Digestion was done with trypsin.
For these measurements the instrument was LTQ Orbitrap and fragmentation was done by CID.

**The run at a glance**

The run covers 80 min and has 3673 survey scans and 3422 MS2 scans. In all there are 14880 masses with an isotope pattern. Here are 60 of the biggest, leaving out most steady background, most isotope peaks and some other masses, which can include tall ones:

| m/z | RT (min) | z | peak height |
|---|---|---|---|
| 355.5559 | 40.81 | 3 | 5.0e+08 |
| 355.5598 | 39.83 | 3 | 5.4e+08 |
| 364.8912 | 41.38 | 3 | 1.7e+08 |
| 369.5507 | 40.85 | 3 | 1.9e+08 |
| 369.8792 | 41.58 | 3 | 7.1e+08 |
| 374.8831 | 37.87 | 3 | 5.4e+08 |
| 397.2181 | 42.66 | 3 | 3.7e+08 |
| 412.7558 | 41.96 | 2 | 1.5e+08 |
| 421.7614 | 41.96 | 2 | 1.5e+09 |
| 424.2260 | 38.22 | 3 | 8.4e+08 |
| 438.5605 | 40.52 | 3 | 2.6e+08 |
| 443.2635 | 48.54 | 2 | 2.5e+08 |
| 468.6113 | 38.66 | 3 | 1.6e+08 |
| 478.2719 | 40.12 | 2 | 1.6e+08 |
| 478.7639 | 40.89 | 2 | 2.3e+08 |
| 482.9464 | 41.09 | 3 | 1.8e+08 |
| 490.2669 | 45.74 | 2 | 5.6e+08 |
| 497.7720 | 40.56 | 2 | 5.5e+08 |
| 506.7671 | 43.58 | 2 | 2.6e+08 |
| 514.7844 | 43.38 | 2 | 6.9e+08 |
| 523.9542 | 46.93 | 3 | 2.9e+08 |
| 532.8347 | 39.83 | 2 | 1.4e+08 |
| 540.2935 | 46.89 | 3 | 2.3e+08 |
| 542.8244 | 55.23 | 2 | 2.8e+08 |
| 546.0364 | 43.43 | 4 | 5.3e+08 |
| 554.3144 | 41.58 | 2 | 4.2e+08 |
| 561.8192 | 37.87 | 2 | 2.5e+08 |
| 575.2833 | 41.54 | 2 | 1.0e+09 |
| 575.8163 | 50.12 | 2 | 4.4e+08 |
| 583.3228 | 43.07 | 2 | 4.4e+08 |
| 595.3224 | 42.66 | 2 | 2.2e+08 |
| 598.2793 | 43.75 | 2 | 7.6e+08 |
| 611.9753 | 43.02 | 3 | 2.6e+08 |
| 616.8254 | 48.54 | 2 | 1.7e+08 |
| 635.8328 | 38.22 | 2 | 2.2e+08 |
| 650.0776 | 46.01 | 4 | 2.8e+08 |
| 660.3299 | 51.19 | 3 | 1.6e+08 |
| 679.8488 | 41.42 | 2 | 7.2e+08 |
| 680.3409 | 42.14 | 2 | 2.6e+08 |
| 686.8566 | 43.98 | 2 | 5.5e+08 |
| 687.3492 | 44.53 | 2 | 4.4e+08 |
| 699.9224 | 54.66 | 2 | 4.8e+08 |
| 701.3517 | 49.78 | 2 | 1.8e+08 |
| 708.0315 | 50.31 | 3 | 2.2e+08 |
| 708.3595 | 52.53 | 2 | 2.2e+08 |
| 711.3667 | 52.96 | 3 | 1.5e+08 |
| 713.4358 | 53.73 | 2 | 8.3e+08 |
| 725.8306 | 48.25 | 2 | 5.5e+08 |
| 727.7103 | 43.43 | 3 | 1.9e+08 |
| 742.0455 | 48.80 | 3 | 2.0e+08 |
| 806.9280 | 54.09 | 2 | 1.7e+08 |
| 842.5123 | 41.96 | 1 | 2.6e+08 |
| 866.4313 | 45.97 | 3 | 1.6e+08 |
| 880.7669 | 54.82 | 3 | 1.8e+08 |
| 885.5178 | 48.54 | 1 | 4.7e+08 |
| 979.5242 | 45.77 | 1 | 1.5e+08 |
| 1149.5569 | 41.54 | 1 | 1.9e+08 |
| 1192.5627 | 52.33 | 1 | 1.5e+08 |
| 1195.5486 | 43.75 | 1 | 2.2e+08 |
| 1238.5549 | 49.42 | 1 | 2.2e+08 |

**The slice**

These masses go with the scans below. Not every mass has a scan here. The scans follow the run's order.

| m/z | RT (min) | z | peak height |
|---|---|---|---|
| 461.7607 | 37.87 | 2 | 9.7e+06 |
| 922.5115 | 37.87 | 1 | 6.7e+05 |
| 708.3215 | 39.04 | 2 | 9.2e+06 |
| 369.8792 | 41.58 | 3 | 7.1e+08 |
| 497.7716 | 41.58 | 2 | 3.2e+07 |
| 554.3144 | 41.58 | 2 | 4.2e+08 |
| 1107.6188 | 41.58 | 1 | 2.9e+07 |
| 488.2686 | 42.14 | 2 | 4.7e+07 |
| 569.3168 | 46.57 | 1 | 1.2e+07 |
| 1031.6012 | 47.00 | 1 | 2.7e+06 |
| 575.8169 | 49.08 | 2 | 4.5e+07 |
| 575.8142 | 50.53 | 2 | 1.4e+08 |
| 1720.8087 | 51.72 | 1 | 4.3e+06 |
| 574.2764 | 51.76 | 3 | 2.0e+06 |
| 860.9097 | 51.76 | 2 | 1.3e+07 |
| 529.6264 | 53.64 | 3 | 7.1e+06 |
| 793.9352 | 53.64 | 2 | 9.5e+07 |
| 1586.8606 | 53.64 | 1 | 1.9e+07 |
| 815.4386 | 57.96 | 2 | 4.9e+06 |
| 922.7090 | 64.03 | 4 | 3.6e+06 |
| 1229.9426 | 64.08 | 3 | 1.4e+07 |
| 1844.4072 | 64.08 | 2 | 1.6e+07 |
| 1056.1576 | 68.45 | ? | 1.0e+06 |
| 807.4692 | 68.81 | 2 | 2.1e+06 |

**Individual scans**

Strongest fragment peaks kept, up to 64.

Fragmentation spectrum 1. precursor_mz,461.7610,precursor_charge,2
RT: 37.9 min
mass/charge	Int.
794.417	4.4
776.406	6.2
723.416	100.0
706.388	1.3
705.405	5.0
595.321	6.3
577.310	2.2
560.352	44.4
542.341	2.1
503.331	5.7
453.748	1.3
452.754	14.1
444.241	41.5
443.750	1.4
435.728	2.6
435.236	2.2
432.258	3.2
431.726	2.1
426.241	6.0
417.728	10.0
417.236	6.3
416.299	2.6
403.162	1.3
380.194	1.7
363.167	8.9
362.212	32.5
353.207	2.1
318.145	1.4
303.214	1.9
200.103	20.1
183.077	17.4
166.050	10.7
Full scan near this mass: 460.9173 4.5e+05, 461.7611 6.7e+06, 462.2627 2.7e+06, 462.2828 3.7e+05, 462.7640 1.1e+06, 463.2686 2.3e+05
Call: AQYGSLRK (high, 99%)
Annotated peaks: [(303.214, "y2 +RK"), (416.299, "y3 +L"), (503.331, "y4 +S"), (560.352, "y5 +G"), (723.416, "y6 +Y"), (362.212, "y6 2+"), (426.241, "y7 2+ +Q"), (200.103, "b2 +AQ"), (363.167, "b3 +Y"), (776.406, "b7"), (542.341, "y5-H2O"), (705.405, "y6-H2O"), (706.388, "y6-NH3"), (353.207, "y6-H2O 2+"), (417.236, "y7-H2O 2+"), (417.728, "y7-NH3 2+"), (183.077, "b2-NH3"), (403.162, "b4-NH3"), (380.194, "b7-NH3 2+"), (452.754, "parent-H2O 2+")]

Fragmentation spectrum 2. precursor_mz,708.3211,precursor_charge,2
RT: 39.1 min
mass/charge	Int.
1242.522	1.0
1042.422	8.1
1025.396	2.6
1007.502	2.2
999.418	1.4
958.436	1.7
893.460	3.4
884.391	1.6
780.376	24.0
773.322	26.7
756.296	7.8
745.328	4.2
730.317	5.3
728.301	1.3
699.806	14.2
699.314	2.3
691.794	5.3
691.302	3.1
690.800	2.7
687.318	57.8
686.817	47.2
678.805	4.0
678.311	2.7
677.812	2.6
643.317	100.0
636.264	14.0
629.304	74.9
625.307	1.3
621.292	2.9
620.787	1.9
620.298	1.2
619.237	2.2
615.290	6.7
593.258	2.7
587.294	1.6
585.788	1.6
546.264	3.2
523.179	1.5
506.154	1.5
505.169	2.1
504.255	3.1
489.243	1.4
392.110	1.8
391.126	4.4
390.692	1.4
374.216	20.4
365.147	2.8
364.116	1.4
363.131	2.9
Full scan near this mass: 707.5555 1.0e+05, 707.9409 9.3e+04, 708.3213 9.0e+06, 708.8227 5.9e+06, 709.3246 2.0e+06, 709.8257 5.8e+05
Call: no confident match

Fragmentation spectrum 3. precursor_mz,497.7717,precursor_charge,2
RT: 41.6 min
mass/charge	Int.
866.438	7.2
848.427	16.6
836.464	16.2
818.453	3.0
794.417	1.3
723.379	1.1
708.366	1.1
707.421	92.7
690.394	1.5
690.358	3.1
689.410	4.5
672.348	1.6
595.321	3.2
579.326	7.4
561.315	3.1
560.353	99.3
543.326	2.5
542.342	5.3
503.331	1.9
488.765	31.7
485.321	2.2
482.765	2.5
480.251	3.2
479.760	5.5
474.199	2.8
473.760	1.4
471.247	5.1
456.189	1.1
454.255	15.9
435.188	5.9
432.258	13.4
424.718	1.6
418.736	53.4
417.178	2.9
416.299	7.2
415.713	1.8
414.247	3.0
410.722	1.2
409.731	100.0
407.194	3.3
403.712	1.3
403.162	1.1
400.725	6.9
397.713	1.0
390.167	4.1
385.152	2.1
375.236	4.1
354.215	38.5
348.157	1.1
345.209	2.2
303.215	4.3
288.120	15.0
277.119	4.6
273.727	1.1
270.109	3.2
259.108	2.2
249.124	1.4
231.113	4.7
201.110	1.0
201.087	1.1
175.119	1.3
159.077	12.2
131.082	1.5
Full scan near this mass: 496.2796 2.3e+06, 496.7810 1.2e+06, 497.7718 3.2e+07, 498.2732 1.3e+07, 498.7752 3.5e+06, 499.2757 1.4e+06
Call: SAEFGSLRK (high, 99%)
Annotated peaks: [(303.215, "y2 +RK"), (416.299, "y3 +L"), (503.331, "y4 +S"), (560.353, "y5 +G"), (707.421, "y6 +F"), (354.215, "y6 2+"), (836.464, "y7 +E"), (418.736, "y7 2+"), (454.255, "y8 2+ +A"), (159.077, "b2 +SA"), (288.120, "b3 +E"), (435.188, "b4 +F"), (848.427, "b8"), (424.718, "b8 2+"), (485.321, "y4-H2O"), (542.342, "y5-H2O"), (543.326, "y5-NH3"), (689.410, "y6-H2O"), (690.394, "y6-NH3"), (345.209, "y6-H2O 2+"), (818.453, "y7-H2O"), (409.731, "y7-H2O 2+"), (270.109, "b3-H2O"), (417.178, "b4-H2O"), (474.199, "b5-H2O"), (415.713, "b8-H2O 2+"), (131.082, "a2"), (407.194, "a4"), (488.765, "parent-H2O 2+"), (201.087, "int AE"), (249.124, "int EF-CO"), (259.108, "int EF-H2O"), (277.119, "int EF"), (348.157, "int AEF"), (414.247, "int GSLR")]

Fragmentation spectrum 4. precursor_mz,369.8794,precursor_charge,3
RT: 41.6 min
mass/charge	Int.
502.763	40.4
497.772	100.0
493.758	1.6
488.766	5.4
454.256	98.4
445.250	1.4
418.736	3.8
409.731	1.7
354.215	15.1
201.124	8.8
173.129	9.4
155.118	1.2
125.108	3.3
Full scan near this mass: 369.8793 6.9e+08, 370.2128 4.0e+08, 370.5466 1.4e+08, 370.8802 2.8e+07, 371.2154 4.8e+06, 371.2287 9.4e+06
Relative to scan 3, the neutral mass is about 113.09 Da heavier. The two peak together, so the shorter may have broken off the longer in the ion source. Shared peaks include that scan's y6 2+, y7 2+ and y8 2+.
Call: LSAEFGSLRK (fairly high, 90%)
Annotated peaks: [(354.215, "y6 2+"), (418.736, "y7 2+ +E"), (454.256, "y8 2+ +A"), (497.772, "y9 2+ +S"), (201.124, "b2 +LS"), (409.731, "y7-H2O 2+"), (445.250, "y8-H2O 2+"), (488.766, "y9-H2O 2+"), (173.129, "a2")]

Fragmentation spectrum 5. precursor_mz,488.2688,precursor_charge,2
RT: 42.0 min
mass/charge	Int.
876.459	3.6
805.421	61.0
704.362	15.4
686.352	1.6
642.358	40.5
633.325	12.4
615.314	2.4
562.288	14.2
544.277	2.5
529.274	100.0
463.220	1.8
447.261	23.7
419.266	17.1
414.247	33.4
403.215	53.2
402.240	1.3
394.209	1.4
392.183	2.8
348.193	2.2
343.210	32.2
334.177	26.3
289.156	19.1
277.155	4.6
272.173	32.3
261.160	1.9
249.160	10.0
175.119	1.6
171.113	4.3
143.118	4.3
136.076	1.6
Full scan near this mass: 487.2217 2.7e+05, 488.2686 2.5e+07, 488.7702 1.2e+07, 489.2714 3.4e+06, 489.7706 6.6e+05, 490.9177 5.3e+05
Call: ISDFGLAPR (medium, 75%)
Annotated peaks: [(175.119, "y1 +R"), (272.173, "y2 +P"), (343.210, "y3 +A"), (463.220, "b4"), (633.325, "b6 +GL"), (704.362, "b7 +A"), (615.314, "b6-H2O"), (686.352, "b7-H2O")]

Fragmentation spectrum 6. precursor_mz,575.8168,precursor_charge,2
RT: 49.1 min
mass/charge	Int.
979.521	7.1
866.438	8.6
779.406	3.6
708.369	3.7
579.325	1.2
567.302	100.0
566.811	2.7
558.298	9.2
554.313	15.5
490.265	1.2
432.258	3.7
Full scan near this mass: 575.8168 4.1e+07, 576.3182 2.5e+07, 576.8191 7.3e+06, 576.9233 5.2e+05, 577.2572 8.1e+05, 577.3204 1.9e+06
Call: (carb)-KLSQESFLR (very low, 35%); else K(carb)LSQESFLR (very low, 5%)
Annotated peaks (first sequence): [(779.406, "y6"), (866.438, "y7 +S"), (979.521, "y8 +L"), (490.265, "y8 2+"), (566.811, "parent-H2O 2+"), (567.302, "parent-NH3 2+")]

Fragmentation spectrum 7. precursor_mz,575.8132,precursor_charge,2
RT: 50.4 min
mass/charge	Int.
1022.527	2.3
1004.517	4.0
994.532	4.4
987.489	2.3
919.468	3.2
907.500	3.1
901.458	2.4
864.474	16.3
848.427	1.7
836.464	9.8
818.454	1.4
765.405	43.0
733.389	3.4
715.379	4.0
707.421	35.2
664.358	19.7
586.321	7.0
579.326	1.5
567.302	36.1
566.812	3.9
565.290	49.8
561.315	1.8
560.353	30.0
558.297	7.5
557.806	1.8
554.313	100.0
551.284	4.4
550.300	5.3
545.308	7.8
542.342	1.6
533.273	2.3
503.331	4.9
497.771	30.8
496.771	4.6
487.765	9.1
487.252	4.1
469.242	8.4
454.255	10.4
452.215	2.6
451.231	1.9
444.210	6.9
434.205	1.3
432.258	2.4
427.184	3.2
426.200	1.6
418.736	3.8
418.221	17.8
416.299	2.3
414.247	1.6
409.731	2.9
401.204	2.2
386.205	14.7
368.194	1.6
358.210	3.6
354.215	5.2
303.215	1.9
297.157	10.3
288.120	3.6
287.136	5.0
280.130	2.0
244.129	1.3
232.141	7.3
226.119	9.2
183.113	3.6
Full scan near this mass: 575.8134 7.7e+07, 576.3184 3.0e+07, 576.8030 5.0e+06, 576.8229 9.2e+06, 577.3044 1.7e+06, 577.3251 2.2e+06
Against scan 4, this peptide measures about 43.00 Da heavier. Shared peaks include scan 4's y6 2+, y7 2+, y8 2+ and y9 2+.
Call: (carb)-LSAEFGSLRK (fairly high, 85%)
Annotated peaks: [(303.215, "y2 +RK"), (416.299, "y3 +L"), (503.331, "y4 +S"), (560.353, "y5 +G"), (707.421, "y6 +F"), (354.215, "y6 2+"), (836.464, "y7 +E"), (418.736, "y7 2+"), (907.500, "y8 +A"), (454.255, "y8 2+"), (994.532, "y9 +S"), (497.771, "y9 2+"), (244.129, "b2 +(carb)-LS"), (444.210, "b4 +AE"), (1004.517, "b9"), (542.342, "y5-H2O"), (818.454, "y7-H2O"), (409.731, "y7-H2O 2+"), (226.119, "b2-H2O"), (297.157, "b3-H2O"), (426.200, "b4-H2O"), (987.489, "b9-NH3"), (566.812, "parent-H2O 2+"), (567.302, "parent-NH3 2+"), (288.120, "int SAE"), (414.247, "int GSLR")]

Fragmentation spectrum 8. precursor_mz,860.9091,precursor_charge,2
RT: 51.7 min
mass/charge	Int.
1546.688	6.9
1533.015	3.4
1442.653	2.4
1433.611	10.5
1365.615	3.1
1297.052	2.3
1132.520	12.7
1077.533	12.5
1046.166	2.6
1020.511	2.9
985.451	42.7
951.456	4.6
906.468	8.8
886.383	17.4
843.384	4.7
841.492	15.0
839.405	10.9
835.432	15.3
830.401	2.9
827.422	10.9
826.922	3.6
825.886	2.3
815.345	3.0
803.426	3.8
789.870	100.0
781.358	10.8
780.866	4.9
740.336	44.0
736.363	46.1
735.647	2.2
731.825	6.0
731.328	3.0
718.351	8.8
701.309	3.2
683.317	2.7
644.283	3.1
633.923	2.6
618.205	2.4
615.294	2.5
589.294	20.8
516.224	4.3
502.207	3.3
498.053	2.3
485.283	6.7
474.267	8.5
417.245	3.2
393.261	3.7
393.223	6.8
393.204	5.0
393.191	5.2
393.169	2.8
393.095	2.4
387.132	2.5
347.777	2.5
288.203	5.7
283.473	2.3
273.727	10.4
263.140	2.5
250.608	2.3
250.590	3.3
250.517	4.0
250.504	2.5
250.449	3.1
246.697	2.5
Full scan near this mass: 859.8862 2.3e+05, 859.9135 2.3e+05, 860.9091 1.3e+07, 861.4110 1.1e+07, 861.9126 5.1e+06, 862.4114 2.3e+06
Call: (carb)-VVNC(cam)QGNAVFDGELR (fairly high, 90%)
Annotated peaks: [(288.203, "y2 +LR"), (417.245, "y3 +E"), (474.267, "y4 +G"), (589.294, "y5 +D"), (736.363, "y6 +F"), (835.432, "y7 +V"), (906.468, "y8 +A"), (1020.511, "y9 +N"), (1077.533, "y10 +G"), (1365.615, "y12 +C(cam)Q"), (683.317, "y12 2+"), (740.336, "y13 2+ +N"), (789.870, "y14 2+ +V"), (516.224, "b4"), (644.283, "b5 +Q"), (701.309, "b6 +G"), (815.345, "b7 +N"), (886.383, "b8 +A"), (985.451, "b9 +V"), (1132.520, "b10 +F"), (1433.611, "b13 +DGE"), (1546.688, "b14 +L"), (718.351, "y6-H2O"), (731.328, "y13-H2O 2+"), (731.825, "y13-NH3 2+"), (780.866, "y14-H2O 2+"), (781.358, "y14-NH3 2+"), (502.207, "int VNC(cam)Q")]

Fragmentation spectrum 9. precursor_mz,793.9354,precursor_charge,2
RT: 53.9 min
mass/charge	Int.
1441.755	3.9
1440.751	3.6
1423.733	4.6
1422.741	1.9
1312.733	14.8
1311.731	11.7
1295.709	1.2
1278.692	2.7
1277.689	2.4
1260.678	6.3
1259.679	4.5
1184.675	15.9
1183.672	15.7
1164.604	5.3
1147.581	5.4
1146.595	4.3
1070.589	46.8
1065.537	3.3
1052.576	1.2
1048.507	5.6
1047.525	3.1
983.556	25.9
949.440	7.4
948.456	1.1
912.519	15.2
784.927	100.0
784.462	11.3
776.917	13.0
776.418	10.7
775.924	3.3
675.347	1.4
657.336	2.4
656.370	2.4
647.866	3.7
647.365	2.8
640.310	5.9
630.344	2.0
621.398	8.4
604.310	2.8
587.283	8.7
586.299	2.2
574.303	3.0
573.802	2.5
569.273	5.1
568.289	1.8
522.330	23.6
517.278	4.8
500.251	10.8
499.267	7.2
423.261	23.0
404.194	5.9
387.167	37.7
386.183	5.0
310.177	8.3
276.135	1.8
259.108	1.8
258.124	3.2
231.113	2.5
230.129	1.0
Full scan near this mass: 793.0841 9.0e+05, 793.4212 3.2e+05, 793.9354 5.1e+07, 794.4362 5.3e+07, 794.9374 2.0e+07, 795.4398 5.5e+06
Call: QFQLSAQYVVLYK (high, 99%)
Annotated peaks: [(310.177, "y2 +YK"), (423.261, "y3 +L"), (522.330, "y4 +V"), (621.398, "y5 +V"), (784.462, "y6 +Y"), (912.519, "y7 +Q"), (983.556, "y8 +A"), (1070.589, "y9 +S"), (1183.672, "y10 +L"), (1311.731, "y11 +Q"), (656.370, "y11 2+"), (276.135, "b2 +QF"), (404.194, "b3 +Q"), (517.278, "b4 +L"), (604.310, "b5 +S"), (675.347, "b6 +A"), (1065.537, "b9 +QYV"), (1164.604, "b10 +V"), (1277.689, "b11 +L"), (1440.751, "b12 +Y"), (1052.576, "y9-H2O"), (647.365, "y11-H2O 2+"), (258.124, "b2-H2O"), (259.108, "b2-NH3"), (386.183, "b3-H2O"), (387.167, "b3-NH3"), (499.267, "b4-H2O"), (500.251, "b4-NH3"), (586.299, "b5-H2O"), (587.283, "b5-NH3"), (657.336, "b6-H2O"), (948.456, "b8-H2O"), (949.440, "b8-NH3"), (1047.525, "b9-H2O"), (1048.507, "b9-NH3"), (1146.595, "b10-H2O"), (1147.581, "b10-NH3"), (1259.679, "b11-H2O"), (1422.741, "b12-H2O"), (1423.733, "b12-NH3"), (784.927, "parent-H2O 2+"), (647.866, "y11-H2O 2+ isotope"), (1184.675, "y10 isotope"), (1260.678, "b11-H2O isotope"), (1278.692, "b11 isotope"), (1312.733, "y11 isotope"), (1441.755, "b12 isotope")]

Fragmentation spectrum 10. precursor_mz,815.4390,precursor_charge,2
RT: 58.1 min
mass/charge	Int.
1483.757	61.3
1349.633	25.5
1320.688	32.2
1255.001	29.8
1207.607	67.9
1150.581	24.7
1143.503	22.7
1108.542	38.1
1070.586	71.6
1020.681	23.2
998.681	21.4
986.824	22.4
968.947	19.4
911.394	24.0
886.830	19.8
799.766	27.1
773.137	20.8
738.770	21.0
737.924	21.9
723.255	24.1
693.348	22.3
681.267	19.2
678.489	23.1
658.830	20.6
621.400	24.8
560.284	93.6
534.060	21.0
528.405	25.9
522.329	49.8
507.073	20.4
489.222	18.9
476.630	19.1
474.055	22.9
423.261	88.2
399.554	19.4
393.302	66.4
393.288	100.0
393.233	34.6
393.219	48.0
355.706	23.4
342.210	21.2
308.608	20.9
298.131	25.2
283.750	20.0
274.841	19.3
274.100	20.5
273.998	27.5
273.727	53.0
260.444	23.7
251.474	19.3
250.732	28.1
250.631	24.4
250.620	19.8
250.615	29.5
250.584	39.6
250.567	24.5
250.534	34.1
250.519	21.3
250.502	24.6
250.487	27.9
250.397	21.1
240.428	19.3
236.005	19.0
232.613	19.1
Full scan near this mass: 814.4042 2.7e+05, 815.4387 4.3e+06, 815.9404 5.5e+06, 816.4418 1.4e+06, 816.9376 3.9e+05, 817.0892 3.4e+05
Against scan 9, the neutral mass is about 43.01 Da heavier. The peaks in common include that scan's y3, y4, y5 and y9. Shifted by that mass: that scan's b4 to 560.284, b9 to 1108.542, b10 to 1207.607, b11 to 1320.688, b12 to 1483.757.
Call: (carb)-QFQLSAQYVVLYK (fairly high, 90%)
Annotated peaks: [(423.261, "y3 +LYK"), (522.329, "y4 +V"), (621.400, "y5 +V"), (1070.586, "y9"), (560.284, "b4"), (1108.542, "b9"), (1207.607, "b10 +V"), (1320.688, "b11 +L"), (1483.757, "b12 +Y")]

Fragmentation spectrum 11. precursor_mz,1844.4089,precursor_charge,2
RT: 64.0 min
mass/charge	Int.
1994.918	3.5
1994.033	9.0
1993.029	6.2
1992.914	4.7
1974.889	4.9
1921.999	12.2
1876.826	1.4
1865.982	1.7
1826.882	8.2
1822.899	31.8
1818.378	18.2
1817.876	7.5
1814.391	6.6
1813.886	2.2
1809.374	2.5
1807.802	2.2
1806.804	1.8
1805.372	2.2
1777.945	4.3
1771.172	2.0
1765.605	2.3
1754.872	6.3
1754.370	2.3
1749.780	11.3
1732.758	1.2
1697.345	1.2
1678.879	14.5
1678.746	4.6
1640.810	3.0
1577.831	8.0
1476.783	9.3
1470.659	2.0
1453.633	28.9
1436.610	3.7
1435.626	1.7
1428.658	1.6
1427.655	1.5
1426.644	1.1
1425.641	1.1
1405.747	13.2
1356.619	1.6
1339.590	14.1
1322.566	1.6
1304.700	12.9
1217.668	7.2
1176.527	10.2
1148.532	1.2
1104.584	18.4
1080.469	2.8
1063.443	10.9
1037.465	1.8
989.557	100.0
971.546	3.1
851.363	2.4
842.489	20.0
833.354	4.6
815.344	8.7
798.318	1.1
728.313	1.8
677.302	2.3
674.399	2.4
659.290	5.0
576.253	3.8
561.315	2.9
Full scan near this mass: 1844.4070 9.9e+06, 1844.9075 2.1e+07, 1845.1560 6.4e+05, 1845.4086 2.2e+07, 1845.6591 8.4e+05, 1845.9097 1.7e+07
Call: (carb)-HNIGQTSSPDIYNPQAGSVTTATSLDFPALSWLR (fairly high, 85%)
Annotated peaks: [(561.315, "y4"), (674.399, "y5 +L"), (842.489, "y7 +PA"), (989.557, "y8 +F"), (1104.584, "y9 +D"), (1217.668, "y10 +L"), (1304.700, "y11 +S"), (1405.747, "y12 +T"), (1476.783, "y13 +A"), (1577.831, "y14 +T"), (1678.879, "y15 +T"), (1777.945, "y16 +V"), (1921.999, "y18 +GS"), (1993.029, "y19 +A"), (1640.810, "y31 2+"), (1697.345, "y32 2+ +I"), (1754.370, "y33 2+ +N"), (1080.469, "b10"), (1356.619, "b12 +IY"), (1470.659, "b13 +N"), (971.546, "y8-H2O"), (576.253, "b5-NH3"), (677.302, "b6-NH3"), (851.363, "b8-NH3"), (1063.443, "b10-NH3"), (1176.527, "b11-NH3"), (1339.590, "b12-NH3"), (1453.633, "b13-NH3"), (1678.746, "b15-NH3"), (1749.780, "b16-NH3"), (1806.804, "b17-NH3"), (1992.914, "b19-NH3"), (1754.872, "y33 2+ isotope"), (1807.802, "b17-NH3 isotope"), (1994.033, "y19 isotope")]

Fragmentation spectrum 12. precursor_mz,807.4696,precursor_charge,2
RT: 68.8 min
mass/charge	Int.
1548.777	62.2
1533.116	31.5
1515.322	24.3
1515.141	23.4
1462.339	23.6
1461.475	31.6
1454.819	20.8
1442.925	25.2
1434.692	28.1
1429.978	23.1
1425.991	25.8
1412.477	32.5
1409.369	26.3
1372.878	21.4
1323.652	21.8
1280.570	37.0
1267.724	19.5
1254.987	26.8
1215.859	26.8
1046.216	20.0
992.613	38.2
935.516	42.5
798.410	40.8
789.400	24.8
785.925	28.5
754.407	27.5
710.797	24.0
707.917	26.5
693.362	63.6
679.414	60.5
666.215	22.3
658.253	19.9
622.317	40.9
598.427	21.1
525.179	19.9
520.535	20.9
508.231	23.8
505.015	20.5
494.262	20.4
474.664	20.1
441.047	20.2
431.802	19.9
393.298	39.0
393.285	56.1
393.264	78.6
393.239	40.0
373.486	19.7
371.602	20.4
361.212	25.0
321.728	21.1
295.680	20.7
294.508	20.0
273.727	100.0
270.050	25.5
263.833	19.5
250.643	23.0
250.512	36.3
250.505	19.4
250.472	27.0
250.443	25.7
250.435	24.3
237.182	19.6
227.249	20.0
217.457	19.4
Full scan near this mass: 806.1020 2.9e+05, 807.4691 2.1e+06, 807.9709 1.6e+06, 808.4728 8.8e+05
Call: no reliable match

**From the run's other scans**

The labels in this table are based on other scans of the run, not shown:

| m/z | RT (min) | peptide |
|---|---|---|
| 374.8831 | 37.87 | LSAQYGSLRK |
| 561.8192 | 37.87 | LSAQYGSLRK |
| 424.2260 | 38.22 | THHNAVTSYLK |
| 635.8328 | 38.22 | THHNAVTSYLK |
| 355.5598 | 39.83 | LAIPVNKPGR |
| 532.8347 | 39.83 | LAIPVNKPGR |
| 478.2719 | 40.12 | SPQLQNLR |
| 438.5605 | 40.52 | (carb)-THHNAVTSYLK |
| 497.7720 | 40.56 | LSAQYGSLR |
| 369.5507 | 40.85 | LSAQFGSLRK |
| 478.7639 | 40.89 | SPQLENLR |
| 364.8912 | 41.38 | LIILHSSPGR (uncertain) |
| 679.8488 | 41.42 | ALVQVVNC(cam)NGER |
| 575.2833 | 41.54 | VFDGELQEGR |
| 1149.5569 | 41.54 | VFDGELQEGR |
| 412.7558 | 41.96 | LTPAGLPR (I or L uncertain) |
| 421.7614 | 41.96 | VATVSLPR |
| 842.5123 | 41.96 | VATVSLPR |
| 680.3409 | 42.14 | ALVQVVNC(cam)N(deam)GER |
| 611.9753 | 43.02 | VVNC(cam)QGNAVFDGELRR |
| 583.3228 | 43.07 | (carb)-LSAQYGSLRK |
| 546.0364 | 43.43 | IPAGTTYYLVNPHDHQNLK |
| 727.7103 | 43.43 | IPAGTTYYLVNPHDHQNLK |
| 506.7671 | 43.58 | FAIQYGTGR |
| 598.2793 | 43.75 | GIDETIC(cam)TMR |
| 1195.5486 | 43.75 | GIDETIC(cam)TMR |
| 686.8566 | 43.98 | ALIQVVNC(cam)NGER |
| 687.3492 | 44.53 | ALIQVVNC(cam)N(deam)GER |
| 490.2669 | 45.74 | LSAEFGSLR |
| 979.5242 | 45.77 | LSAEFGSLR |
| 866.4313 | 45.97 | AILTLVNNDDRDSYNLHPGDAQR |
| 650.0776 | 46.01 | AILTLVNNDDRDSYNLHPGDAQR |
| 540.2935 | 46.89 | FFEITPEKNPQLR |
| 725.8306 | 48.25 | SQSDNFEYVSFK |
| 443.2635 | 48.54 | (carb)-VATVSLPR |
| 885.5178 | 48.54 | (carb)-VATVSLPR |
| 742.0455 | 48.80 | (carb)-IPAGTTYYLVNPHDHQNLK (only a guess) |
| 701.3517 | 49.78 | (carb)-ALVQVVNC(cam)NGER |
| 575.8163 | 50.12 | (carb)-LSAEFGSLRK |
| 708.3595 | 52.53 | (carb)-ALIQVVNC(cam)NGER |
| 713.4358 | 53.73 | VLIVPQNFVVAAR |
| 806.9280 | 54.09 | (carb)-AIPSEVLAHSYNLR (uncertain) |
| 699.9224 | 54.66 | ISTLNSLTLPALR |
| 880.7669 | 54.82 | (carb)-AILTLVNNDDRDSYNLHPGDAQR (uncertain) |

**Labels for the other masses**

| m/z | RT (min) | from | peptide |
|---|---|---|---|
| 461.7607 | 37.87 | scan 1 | AQYGSLRK |
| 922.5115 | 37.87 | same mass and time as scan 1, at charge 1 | AQYGSLRK |
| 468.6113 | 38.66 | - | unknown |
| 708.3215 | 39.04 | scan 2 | unknown |
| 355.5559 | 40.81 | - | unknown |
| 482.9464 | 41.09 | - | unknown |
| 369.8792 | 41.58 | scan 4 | LSAEFGSLRK |
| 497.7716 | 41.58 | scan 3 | SAEFGSLRK |
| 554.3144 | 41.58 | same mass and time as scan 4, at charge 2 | LSAEFGSLRK |
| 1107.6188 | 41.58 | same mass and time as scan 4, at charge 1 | LSAEFGSLRK |
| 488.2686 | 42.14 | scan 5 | ISDFGLAPR (uncertain) |
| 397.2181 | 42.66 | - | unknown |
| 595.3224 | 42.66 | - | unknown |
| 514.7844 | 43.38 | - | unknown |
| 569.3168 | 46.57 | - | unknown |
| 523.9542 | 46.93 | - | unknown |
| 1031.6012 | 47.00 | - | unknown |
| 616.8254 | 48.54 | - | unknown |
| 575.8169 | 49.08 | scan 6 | (carb)-KLSQESFLR (only a guess) |
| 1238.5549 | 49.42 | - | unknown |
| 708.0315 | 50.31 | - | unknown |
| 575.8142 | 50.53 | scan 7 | (carb)-LSAEFGSLRK |
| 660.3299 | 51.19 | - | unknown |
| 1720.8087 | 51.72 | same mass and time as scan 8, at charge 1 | (carb)-VVNC(cam)QGNAVFDGELR |
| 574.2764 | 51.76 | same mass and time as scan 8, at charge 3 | (carb)-VVNC(cam)QGNAVFDGELR |
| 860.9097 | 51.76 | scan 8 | (carb)-VVNC(cam)QGNAVFDGELR |
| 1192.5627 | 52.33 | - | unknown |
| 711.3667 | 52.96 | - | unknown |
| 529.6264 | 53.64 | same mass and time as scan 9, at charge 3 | QFQLSAQYVVLYK |
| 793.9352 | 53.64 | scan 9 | QFQLSAQYVVLYK |
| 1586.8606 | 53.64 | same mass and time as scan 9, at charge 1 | QFQLSAQYVVLYK |
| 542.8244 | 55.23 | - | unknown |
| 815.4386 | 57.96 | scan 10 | (carb)-QFQLSAQYVVLYK |
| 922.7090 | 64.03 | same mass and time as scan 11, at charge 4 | (carb)-HNIGQTSSPDIYNPQAGSVTTATSLDFPALSWLR |
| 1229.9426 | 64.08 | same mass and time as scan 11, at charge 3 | (carb)-HNIGQTSSPDIYNPQAGSVTTATSLDFPALSWLR |
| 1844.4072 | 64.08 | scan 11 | (carb)-HNIGQTSSPDIYNPQAGSVTTATSLDFPALSWLR |
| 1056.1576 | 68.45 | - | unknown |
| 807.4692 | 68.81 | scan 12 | unknown |